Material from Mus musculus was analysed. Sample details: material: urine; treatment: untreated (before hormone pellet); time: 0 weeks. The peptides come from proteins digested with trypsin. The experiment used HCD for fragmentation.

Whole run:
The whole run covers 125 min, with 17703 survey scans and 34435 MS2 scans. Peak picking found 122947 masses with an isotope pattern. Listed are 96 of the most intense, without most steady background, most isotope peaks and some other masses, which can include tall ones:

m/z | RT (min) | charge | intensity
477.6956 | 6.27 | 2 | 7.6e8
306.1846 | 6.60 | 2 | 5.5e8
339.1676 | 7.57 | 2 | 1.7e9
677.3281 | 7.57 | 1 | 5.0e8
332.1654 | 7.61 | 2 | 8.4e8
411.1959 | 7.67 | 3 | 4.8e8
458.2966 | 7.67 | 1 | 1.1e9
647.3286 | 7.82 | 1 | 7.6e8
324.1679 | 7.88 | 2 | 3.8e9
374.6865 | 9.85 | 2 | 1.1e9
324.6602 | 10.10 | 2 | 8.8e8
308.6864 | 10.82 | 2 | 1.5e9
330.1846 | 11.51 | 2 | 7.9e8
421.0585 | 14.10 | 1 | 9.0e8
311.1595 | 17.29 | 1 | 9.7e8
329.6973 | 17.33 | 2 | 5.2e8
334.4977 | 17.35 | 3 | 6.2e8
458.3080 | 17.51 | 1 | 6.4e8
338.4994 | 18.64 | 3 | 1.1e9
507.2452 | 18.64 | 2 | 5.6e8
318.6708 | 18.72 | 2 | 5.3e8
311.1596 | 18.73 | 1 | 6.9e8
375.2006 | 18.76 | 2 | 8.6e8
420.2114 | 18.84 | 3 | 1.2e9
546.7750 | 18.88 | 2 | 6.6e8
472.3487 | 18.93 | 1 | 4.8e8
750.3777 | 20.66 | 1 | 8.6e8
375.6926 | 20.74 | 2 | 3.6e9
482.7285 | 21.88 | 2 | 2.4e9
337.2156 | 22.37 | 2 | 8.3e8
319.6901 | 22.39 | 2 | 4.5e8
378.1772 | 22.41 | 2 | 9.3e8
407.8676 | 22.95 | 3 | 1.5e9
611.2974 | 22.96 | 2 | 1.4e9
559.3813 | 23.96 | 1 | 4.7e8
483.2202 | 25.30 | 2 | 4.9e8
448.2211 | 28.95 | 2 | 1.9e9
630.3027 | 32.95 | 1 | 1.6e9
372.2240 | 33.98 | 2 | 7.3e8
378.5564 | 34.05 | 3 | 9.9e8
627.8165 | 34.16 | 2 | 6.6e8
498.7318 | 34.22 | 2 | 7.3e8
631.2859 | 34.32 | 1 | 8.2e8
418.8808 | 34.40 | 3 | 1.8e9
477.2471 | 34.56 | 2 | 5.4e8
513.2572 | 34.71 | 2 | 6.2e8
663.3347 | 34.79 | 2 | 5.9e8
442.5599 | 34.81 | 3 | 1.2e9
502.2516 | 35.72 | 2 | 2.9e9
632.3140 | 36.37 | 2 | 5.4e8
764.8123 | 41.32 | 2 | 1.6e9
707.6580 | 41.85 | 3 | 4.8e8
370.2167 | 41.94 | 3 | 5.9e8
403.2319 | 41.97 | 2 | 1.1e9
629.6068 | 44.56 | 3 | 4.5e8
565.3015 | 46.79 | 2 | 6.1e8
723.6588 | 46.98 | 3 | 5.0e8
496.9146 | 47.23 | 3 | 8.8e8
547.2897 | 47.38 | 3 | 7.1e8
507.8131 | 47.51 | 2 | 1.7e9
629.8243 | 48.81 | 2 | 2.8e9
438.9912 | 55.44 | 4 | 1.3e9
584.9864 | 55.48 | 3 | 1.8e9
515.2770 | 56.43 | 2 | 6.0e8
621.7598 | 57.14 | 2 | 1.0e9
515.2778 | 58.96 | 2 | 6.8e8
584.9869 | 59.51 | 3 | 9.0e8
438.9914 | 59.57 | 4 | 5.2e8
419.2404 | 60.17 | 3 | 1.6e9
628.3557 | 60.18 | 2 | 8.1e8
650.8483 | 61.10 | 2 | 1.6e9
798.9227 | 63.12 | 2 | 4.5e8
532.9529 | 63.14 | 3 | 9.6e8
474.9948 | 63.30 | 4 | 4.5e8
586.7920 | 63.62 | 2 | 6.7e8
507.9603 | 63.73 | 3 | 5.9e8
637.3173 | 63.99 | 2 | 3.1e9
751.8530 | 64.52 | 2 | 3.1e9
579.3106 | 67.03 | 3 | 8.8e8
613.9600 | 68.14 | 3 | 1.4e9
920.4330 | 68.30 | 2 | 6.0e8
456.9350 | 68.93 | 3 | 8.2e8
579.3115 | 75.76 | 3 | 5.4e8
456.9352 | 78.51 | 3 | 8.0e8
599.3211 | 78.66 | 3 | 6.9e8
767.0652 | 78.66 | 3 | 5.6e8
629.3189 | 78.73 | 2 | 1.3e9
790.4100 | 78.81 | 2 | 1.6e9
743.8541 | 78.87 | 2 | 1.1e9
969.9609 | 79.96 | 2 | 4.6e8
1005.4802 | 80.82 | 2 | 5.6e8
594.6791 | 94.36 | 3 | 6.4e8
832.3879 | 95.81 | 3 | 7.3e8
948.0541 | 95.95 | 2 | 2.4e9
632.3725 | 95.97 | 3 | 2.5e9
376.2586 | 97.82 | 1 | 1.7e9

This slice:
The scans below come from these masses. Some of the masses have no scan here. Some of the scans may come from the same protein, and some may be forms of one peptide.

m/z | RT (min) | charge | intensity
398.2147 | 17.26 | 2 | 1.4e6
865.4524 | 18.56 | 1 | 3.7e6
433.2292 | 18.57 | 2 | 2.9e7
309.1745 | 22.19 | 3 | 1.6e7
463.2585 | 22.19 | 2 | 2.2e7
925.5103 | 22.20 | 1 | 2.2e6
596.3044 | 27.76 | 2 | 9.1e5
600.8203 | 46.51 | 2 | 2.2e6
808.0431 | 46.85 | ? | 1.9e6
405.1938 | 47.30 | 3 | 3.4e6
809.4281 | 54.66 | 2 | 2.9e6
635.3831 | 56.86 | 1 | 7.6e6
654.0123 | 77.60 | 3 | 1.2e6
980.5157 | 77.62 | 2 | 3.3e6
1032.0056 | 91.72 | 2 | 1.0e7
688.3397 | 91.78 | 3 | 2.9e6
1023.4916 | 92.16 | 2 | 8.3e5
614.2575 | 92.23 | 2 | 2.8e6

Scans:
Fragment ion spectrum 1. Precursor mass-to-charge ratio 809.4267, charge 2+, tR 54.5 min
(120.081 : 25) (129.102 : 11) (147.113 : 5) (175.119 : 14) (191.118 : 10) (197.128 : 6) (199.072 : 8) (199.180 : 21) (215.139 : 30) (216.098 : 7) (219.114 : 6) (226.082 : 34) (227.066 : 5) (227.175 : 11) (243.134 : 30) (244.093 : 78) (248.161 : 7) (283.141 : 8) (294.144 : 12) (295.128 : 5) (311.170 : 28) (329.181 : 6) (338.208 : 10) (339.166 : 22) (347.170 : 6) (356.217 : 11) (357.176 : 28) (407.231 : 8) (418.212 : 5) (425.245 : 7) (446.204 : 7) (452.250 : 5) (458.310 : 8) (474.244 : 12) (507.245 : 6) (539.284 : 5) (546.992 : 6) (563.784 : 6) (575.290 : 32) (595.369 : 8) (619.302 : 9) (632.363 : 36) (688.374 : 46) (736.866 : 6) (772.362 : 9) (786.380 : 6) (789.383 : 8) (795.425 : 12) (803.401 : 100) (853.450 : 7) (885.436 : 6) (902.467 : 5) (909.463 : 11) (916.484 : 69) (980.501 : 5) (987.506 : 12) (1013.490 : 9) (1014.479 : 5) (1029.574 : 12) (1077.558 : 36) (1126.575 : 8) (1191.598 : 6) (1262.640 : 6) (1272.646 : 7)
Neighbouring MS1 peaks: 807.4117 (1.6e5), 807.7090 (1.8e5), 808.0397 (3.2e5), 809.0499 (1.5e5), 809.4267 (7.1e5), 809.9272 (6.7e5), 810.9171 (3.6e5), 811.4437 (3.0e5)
Rank 1: ELLANPANYPSTVTK
Match confidence: 99%
Source protein: Resistin-like alpha (Retnla, Q9EP95)
Assigned peaks: 147.113: y1; 248.161: y2; 632.363: y6; 795.425: y7; 909.463: y8; 980.501: y9; 1077.558: y10; 539.284: y10^2; 1191.598: y11; 1262.640: y12; 688.374: y13^2; 243.134: b2; 356.217: b3; 129.102: y1-H2O; 338.208: b3-H2O; 215.139: a2; 283.141: internal-ANP; 446.204: internal-PANY

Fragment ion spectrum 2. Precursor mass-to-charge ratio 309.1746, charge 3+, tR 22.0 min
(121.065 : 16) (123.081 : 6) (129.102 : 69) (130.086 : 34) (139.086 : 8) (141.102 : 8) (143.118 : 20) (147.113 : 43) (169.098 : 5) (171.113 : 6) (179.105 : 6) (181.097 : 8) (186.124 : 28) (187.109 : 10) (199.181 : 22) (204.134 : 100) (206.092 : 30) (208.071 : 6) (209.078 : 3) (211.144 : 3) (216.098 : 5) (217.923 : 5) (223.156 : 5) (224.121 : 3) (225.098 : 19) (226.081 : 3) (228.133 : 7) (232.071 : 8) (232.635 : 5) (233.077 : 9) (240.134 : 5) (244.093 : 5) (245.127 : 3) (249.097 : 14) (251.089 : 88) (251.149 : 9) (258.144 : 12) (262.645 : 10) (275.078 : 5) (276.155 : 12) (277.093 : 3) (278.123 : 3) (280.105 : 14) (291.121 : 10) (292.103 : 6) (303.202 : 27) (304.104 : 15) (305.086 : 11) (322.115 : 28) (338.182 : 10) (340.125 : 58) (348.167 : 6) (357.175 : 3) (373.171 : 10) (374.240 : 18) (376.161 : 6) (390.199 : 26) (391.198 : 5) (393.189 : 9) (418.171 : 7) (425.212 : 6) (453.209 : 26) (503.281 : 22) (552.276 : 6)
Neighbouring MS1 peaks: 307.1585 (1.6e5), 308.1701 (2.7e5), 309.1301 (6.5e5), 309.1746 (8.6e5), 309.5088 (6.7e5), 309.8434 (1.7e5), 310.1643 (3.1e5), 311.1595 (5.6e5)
Rank 1: DSHLVAVGK
Match confidence: 99%
Source protein: Deoxyribonuclease-1 (Dnase1, P49183)
Assigned peaks: 147.113: y1; 204.134: y2; 303.202: y3; 374.240: y4; 340.125: b3; 453.209: b4; 552.276: b5; 129.102: y1-H2O; 130.086: y1-NH3; 186.124: y2-H2O; 187.109: y2-NH3; 322.115: b3-H2O; 425.212: a4; 228.133: internal-AVG; 338.182: internal-SHL

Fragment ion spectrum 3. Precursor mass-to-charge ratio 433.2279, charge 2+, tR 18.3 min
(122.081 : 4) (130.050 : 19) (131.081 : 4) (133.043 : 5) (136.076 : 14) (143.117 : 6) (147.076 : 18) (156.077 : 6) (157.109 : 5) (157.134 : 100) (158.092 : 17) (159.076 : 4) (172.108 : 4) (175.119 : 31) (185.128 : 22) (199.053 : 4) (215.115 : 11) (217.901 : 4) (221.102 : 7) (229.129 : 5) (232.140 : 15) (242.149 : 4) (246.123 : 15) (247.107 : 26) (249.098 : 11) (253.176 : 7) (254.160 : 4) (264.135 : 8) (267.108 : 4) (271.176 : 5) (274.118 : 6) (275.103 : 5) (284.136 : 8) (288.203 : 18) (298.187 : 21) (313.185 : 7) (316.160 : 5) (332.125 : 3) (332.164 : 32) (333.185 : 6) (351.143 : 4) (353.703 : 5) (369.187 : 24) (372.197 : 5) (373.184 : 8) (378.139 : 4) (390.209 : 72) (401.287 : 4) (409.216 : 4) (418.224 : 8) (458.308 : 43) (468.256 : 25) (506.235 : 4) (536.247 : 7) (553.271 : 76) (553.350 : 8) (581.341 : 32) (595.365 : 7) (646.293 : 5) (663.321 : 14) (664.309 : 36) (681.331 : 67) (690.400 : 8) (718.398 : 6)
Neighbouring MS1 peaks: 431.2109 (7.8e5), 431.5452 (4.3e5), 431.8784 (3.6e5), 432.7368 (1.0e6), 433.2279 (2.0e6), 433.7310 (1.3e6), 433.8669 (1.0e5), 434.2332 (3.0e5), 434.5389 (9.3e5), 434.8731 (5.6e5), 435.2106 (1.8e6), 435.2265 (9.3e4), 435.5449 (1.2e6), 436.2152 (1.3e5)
Rank 1: AIQYGTGR
Match confidence: 99%
Source protein: Napsin-A (Napsa, O09043)
Assigned peaks: 175.119: y1; 232.140: y2; 333.185: y3; 390.209: y4; 553.271: y5; 681.331: y6; 185.128: b2; 313.185: b3; 157.109: y1-H2O; 158.092: y1-NH3; 215.115: y2-NH3; 316.160: y3-NH3; 372.197: y4-H2O; 373.184: y4-NH3; 536.247: y5-NH3; 663.321: y6-H2O; 664.309: y6-NH3; 332.164: y6-H2O^2; 157.134: a2; 131.081: internal-GT-CO; 159.076: internal-GT; 242.149: internal-IQ; 136.076: imm. Y

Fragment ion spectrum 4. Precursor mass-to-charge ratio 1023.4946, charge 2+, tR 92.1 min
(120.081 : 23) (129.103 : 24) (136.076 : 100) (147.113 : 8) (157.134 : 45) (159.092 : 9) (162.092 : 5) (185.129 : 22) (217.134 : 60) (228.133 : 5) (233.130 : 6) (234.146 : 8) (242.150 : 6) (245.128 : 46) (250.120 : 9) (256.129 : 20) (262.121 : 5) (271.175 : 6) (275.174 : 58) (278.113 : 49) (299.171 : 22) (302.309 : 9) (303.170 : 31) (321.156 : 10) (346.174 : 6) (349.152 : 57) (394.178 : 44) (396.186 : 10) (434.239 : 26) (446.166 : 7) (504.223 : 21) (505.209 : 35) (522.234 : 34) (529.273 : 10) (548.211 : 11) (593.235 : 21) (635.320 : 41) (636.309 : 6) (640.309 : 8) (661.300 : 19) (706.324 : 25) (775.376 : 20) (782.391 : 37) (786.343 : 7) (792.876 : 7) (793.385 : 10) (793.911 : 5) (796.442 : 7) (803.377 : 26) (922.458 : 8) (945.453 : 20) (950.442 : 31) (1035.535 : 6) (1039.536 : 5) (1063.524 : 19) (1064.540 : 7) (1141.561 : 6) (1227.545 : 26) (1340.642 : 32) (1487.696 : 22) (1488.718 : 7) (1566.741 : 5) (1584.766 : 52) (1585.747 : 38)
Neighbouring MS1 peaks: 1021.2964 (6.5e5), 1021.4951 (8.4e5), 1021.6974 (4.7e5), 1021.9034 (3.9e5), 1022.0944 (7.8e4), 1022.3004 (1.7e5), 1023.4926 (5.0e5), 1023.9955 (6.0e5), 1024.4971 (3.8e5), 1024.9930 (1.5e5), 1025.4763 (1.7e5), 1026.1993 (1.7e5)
Rank 1: AIGGYPFLN[-17.0265]GQYFIQC[+57.0215]SK
Match confidence: 50%
Could also be: AIGGYPFLNGQ[-17.0265]YFIQC[+57.0215]SK, 20%
Positional isomers that this scan does not fully resolve.
Source protein: Napsin-A (Napsa, O09043), if the peptide is right
Assigned peaks (top candidate): 147.113: y1; 234.146: y2; 394.178: y3; 522.234: y4; 635.320: y5; 782.391: y6; 945.453: y7; 1227.545: y10; 1340.642: y11; 1487.696: y12; 1584.766: y13; 792.876: y13^2; 185.129: b2; 242.150: b3; 299.171: b4; 129.103: y1-H2O; 504.223: y4-H2O; 505.209: y4-NH3; 1566.741: y13-H2O; 157.134: a2; 271.175: a4; 217.134: internal-PF-CO; 228.133: internal-IGG; 245.128: internal-PF; 278.113: internal-GGY; 349.152: internal-GQY; 396.186: internal-LN[-17.0265]GQ; 446.166: internal-N[-17.0265]GQY; 640.309: internal-PFLN[-17.0265]GQ; 120.081: imm. F; 136.076: imm. Y; 793.385: y13^2 isotope

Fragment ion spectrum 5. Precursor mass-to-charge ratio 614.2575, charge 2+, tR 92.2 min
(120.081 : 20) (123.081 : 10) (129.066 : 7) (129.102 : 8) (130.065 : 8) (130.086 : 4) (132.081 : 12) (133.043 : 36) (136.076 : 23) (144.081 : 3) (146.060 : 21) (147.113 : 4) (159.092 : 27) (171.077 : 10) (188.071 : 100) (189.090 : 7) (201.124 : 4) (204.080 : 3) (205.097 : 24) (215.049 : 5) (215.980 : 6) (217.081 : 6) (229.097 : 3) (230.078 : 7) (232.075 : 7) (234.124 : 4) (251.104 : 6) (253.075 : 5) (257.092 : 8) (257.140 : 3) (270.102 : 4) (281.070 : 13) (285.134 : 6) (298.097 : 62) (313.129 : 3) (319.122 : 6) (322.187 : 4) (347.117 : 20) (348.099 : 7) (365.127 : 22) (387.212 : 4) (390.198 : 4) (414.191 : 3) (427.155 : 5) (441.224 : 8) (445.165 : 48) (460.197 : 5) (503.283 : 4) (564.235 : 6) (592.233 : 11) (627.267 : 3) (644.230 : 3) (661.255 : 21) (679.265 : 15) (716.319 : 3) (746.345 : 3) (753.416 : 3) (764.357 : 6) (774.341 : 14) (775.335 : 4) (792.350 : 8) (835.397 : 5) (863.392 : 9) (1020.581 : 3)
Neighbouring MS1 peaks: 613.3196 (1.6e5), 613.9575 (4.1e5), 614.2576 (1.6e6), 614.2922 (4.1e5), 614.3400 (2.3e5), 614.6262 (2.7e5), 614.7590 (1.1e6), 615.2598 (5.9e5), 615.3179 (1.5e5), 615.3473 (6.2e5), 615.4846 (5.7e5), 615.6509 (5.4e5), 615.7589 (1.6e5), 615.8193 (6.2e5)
Rank 1: C[+57.0215]HFFSLAC[+57.0215]W
Match confidence: 99%
Source protein: Napsin-A (Napsa, O09043)
Assigned peaks: 205.097: y1; 365.127: y2; 298.097: b2; 445.165: b3; 592.233: b4; 679.265: b5; 792.350: b6; 863.392: b7; 347.117: y2-H2O; 427.155: b3-H2O; 661.255: b5-H2O; 774.341: b6-H2O; 133.043: a1; 270.102: a2; 564.235: a4; 764.357: a6; 835.397: a7; 201.124: internal-SL; 204.080: internal-AC[+57.0215]-CO; 232.075: internal-AC[+57.0215]; 257.140: internal-HF-CO; 285.134: internal-HF; 120.081: imm. F; 159.092: imm. W

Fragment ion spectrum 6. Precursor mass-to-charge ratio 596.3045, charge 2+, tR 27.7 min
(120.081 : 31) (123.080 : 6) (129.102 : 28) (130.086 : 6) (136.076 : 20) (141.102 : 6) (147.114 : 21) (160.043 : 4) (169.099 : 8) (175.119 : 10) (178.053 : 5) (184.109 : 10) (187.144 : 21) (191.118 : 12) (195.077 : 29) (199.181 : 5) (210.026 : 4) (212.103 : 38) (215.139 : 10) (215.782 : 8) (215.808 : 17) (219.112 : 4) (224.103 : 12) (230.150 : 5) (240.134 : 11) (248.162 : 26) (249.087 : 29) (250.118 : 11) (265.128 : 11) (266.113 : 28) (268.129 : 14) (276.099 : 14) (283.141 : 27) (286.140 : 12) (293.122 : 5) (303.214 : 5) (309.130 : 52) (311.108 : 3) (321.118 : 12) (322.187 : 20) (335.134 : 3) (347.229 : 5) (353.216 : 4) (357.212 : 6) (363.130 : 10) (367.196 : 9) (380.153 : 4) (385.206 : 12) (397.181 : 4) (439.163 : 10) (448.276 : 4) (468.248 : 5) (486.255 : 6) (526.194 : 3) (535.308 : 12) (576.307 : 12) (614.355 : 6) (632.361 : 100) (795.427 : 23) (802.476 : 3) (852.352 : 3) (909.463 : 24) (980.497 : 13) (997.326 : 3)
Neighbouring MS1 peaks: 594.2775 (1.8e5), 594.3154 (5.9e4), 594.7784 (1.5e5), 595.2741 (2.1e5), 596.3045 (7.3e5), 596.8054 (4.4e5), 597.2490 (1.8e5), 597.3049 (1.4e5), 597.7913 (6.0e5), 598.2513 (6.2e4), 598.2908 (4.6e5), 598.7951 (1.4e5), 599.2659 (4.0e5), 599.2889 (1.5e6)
Relative to scan 1, the neutral mass is about 426.24 Da lighter. Shared peaks include that scan's y1, y2, y6, y7, y8 and y9.
Rank 1: NPANYPSTVTK
Match confidence: 99%
Source protein: Resistin-like alpha (Retnla, Q9EP95)
Assigned peaks: 147.114: y1; 248.162: y2; 347.229: y3; 448.276: y4; 535.308: y5; 632.361: y6; 795.427: y7; 909.463: y8; 980.497: y9; 212.103: b2; 283.141: b3; 397.181: b4; 129.102: y1-H2O; 130.086: y1-NH3; 230.150: y2-H2O; 614.355: y6-H2O; 195.077: b2-NH3; 265.128: b3-H2O; 266.113: b3-NH3; 380.153: b4-NH3; 184.109: a2; 141.102: internal-PA-CO; 169.099: internal-PA; 268.129: internal-PST-H2O; 286.140: internal-PST; 385.206: internal-PSTV; 486.255: internal-PSTVT; 136.076: imm. Y

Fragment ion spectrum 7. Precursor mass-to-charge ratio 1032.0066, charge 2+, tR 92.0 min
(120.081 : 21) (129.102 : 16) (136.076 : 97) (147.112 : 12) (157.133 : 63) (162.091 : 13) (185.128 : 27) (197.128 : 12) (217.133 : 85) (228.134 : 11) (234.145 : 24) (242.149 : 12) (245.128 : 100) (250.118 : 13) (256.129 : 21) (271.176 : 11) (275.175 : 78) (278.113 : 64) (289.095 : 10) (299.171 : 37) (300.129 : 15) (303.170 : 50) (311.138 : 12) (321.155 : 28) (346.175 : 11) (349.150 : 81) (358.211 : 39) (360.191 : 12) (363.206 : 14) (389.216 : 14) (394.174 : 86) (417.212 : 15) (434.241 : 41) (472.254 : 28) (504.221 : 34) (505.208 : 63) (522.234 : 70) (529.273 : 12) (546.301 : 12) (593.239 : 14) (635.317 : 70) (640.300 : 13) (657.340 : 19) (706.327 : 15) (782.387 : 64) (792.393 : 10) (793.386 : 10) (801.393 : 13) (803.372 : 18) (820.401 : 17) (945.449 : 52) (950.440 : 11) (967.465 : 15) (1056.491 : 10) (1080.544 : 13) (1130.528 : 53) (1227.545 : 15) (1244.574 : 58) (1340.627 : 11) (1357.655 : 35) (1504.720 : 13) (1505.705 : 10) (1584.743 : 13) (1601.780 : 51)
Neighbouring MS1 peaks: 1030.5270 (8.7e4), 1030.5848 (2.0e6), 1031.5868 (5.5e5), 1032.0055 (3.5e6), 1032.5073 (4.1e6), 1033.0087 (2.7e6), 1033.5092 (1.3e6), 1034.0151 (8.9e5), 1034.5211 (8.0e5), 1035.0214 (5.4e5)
Rank 1: AIGGYPFLNGQYFIQC[+57.0215]SK
Match confidence: 99%
Source protein: Napsin-A (Napsa, O09043)
Assigned peaks: 147.112: y1; 234.145: y2; 394.174: y3; 522.234: y4; 635.317: y5; 782.387: y6; 945.449: y7; 1130.528: y9; 1244.574: y10; 1357.655: y11; 1504.720: y12; 1601.780: y13; 801.393: y13^2; 185.128: b2; 242.149: b3; 299.171: b4; 129.102: y1-H2O; 504.221: y4-H2O; 505.208: y4-NH3; 1056.491: y8-NH3; 1227.545: y10-NH3; 1340.627: y11-NH3; 1584.743: y13-NH3; 792.393: y13-H2O^2; 157.133: a2; 271.176: a4; 217.133: internal-PF-CO; 228.134: internal-LN; 245.128: internal-PF; 278.113: internal-GGY; 289.095: internal-QC[+57.0215]; 300.129: internal-NGQ; 311.138: internal-YF; 349.150: internal-GQY; 358.211: internal-PFL; 389.216: internal-FIQ; 472.254: internal-PFLN; 529.273: internal-PFLNG; 120.081: imm. F; 136.076: imm. Y

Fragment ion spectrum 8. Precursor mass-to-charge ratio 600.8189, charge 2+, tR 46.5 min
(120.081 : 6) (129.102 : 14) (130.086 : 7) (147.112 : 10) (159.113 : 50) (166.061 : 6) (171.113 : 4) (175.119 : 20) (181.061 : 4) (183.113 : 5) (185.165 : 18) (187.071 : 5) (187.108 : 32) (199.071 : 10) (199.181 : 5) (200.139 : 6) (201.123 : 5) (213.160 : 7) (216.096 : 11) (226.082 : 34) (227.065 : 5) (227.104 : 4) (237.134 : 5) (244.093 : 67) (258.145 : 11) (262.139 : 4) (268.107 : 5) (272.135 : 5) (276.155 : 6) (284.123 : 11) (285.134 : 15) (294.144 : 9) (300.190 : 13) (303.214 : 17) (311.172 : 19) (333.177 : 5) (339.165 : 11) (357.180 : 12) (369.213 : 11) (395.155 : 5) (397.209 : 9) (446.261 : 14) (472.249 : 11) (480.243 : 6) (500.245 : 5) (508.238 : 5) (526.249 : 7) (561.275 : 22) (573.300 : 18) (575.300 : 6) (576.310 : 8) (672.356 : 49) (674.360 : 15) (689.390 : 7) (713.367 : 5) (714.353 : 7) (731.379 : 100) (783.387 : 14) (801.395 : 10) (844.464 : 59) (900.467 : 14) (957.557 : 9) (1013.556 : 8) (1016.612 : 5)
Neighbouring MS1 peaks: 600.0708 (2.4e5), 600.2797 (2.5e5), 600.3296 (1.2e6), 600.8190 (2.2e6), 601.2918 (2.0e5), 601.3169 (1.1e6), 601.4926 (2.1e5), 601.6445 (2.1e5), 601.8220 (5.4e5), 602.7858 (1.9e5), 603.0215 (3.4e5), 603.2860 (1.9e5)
Rank 1: ENIIGLSNANR
Match confidence: 75%
Assigned peaks: 175.119: y1; 561.275: y5; 674.360: y6; 731.379: y7; 844.464: y8; 957.557: y9; 244.093: b2; 357.180: b3; 272.135: y2-NH3; 713.367: y7-H2O; 714.353: y7-NH3; 226.082: b2-H2O; 227.065: b2-NH3; 339.165: b3-H2O; 216.096: a2; 171.113: internal-IG; 183.113: internal-LS-H2O; 201.123: internal-LS; 258.145: internal-GLS

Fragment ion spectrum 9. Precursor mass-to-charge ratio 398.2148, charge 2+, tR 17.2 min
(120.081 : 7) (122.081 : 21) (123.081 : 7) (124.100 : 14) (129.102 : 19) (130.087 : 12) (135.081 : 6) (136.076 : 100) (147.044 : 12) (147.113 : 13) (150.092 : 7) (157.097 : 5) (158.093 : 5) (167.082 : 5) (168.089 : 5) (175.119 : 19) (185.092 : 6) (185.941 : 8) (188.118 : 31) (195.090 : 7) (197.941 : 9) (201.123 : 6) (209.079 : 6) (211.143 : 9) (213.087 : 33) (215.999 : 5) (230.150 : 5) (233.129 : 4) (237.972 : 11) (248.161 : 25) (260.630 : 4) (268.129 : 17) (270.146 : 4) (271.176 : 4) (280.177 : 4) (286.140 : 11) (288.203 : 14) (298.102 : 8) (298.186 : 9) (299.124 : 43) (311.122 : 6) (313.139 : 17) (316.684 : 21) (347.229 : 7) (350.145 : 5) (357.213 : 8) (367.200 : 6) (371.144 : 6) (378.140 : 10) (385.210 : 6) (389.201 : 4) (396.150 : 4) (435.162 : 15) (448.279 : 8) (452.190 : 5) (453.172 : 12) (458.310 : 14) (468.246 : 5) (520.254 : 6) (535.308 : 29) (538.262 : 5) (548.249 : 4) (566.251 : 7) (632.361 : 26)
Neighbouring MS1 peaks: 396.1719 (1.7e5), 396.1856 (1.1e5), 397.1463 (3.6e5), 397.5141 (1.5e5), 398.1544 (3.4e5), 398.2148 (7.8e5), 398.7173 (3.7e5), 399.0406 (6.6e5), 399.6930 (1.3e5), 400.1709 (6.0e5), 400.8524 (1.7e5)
Relative to scan 6, this peptide measures about 396.18 Da lighter. The peaks in common include that scan's y1, y2, y3, y4, y5 and y6.
Rank 1: YPSTVTK
Match confidence: 99%
Source protein: Resistin-like alpha (Retnla, Q9EP95)
Assigned peaks: 147.113: y1; 248.161: y2; 347.229: y3; 448.279: y4; 535.308: y5; 632.361: y6; 316.684: y6^2; 129.102: y1-H2O; 130.087: y1-NH3; 230.150: y2-H2O; 233.129: a2; 268.129: internal-PST-H2O; 286.140: internal-PST; 385.210: internal-PSTV; 389.201: internal-STVT; 136.076: imm. Y

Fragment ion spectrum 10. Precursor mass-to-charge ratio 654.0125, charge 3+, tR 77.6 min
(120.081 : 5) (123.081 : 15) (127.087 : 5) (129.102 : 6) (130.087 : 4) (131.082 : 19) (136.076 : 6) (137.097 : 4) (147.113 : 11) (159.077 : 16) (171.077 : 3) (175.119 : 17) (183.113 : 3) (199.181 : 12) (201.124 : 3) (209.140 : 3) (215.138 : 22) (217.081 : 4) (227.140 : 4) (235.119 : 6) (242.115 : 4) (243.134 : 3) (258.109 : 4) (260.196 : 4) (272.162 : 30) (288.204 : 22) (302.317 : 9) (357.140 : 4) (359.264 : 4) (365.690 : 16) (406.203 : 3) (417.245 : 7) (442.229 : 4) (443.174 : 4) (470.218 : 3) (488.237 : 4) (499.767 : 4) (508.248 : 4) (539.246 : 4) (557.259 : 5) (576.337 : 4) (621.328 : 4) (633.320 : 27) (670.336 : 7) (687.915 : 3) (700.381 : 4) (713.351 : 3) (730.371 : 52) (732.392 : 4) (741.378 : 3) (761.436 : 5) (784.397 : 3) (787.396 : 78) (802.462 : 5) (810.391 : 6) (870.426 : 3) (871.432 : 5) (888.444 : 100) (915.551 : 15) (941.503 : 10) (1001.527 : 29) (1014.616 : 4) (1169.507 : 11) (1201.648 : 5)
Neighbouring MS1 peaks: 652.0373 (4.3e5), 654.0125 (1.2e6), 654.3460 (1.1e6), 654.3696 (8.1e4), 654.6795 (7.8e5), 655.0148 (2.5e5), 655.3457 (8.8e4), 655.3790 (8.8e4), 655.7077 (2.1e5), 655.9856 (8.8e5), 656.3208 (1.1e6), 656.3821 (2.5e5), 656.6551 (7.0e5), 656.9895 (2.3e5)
Rank 1: SAILDTGTSLITGPSEEIR
Match confidence: 99%
Source protein: Napsin-A (Napsa, O09043)
Assigned peaks: 175.119: y1; 288.204: y2; 417.245: y3; 633.320: y5; 730.371: y6; 365.690: y6^2; 787.396: y7; 888.444: y8; 1001.527: y9; 1201.648: y11; 159.077: b2; 272.162: b3; 713.351: y6-NH3; 870.426: y8-H2O; 741.378: b8-H2O; 941.503: b10-H2O; 131.082: a2; 183.113: internal-SL-H2O; 201.124: internal-SL; 215.138: internal-IT; 217.081: internal-DT; 242.115: internal-GPS; 243.134: internal-EI

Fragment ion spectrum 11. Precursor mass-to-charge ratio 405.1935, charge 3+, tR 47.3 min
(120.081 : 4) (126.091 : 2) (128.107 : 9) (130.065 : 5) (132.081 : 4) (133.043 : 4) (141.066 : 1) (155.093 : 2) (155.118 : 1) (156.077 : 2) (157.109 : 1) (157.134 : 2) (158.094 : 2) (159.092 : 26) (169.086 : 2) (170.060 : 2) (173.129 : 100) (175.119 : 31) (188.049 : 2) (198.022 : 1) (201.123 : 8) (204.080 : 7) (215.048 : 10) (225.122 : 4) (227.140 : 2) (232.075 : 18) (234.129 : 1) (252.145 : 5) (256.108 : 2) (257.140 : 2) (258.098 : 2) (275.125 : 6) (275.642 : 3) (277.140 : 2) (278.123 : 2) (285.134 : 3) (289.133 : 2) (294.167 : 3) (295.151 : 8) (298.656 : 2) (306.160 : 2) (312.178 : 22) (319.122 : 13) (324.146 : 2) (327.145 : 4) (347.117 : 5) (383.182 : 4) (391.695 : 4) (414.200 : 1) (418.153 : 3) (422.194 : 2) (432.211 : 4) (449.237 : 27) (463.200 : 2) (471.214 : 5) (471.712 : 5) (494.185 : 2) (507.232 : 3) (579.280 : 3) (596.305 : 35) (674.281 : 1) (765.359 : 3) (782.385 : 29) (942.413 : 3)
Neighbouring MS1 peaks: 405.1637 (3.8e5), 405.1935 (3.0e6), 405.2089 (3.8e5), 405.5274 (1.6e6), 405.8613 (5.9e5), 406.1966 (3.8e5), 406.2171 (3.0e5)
Rank 1: SLAC[+57.0215]WFHHR
Match confidence: 99%
Source protein: Napsin-A (Napsa, O09043)
Assigned peaks: 175.119: y1; 312.178: y2; 449.237: y3; 225.122: y3^2; 596.305: y4; 298.656: y4^2; 782.385: y5; 391.695: y5^2; 942.413: y6; 471.712: y6^2; 507.232: y7^2; 201.123: b2; 157.109: y1-H2O; 158.094: y1-NH3; 294.167: y2-H2O; 295.151: y2-NH3; 432.211: y3-NH3; 579.280: y4-NH3; 765.359: y5-NH3; 383.182: y5-NH3^2; 463.200: y6-NH3^2; 173.129: a2; 204.080: internal-AC[+57.0215]-CO; 232.075: internal-AC[+57.0215]; 257.140: internal-FH-CO; 275.125: internal-HH; 285.134: internal-FH; 319.122: internal-C[+57.0215]W-CO; 347.117: internal-C[+57.0215]W; 418.153: internal-AC[+57.0215]W; 422.194: internal-FHH; 471.214: internal-WFH; 494.185: internal-C[+57.0215]WF; 120.081: imm. F; 133.043: imm. C(cam); 159.092: imm. W

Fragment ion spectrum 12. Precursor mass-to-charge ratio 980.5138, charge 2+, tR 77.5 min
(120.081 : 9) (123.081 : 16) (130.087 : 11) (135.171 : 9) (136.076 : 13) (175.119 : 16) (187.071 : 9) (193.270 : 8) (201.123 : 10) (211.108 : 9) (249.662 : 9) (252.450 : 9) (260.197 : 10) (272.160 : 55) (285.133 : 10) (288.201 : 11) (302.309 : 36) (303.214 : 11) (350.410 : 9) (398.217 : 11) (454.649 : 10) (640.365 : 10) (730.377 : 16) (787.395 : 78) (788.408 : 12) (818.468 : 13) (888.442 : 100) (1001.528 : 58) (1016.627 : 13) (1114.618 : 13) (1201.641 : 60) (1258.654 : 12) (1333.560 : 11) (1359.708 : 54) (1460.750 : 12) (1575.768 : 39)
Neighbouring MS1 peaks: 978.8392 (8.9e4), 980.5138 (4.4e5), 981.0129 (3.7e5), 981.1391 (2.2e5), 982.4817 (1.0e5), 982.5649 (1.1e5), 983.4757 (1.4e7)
Same neutral mass as scan 10, in a different charge state and at about the same time. Recurring here: that scan's b3, y1, y2, y6, y7, y8, y9 and y11.
Rank 1: SAILDTGTSLITGPSEEIR
Match confidence: 99%
Source protein: Napsin-A (Napsa, O09043)
Assigned peaks: 175.119: y1; 288.201: y2; 730.377: y6; 787.395: y7; 888.442: y8; 1001.528: y9; 1114.618: y10; 1201.641: y11; 1359.708: y13; 1460.750: y14; 1575.768: y15; 788.408: y15^2; 272.160: b3; 201.123: internal-SL

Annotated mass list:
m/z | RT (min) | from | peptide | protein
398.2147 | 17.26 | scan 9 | YPSTVTK | Retnla
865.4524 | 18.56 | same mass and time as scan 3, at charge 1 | AIQYGTGR | Napsa
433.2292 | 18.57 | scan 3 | AIQYGTGR | Napsa
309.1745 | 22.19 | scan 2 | DSHLVAVGK | Dnase1
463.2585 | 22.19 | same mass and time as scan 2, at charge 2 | DSHLVAVGK | Dnase1
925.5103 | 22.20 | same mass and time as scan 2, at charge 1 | DSHLVAVGK | Dnase1
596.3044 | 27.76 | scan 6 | NPANYPSTVTK | Retnla
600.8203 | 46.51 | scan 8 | ENIIGLSNANR (uncertain) | -
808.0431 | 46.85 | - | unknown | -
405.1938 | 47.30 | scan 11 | SLAC[+57.0215]WFHHR | Napsa
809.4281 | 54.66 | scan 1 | ELLANPANYPSTVTK | Retnla
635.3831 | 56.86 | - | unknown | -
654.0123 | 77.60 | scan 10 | SAILDTGTSLITGPSEEIR | Napsa
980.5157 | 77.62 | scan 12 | SAILDTGTSLITGPSEEIR | Napsa
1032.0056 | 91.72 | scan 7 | AIGGYPFLNGQYFIQC[+57.0215]SK | Napsa
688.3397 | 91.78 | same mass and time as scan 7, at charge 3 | AIGGYPFLNGQYFIQC[+57.0215]SK | Napsa
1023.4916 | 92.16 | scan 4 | AIGGYPFLN[-17.0265]GQYFIQC[+57.0215]SK (uncertain) | Napsa, if the peptide is right
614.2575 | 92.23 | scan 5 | C[+57.0215]HFFSLAC[+57.0215]W | Napsa

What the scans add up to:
- Scans 1, 6 and 9: 3 peptides of Resistin-like alpha (Retnla, Q9EP95). These scans cover residues 37-51 of its 111 residues.
- Scans 3, 5, 7, 10, 11 and 12: 5 peptides of Napsin-A (Napsa, O09043). These scans cover residues 104-116, 133-140, 274-292 and 297-314 of its 419 residues. Scan 4 may belong here too.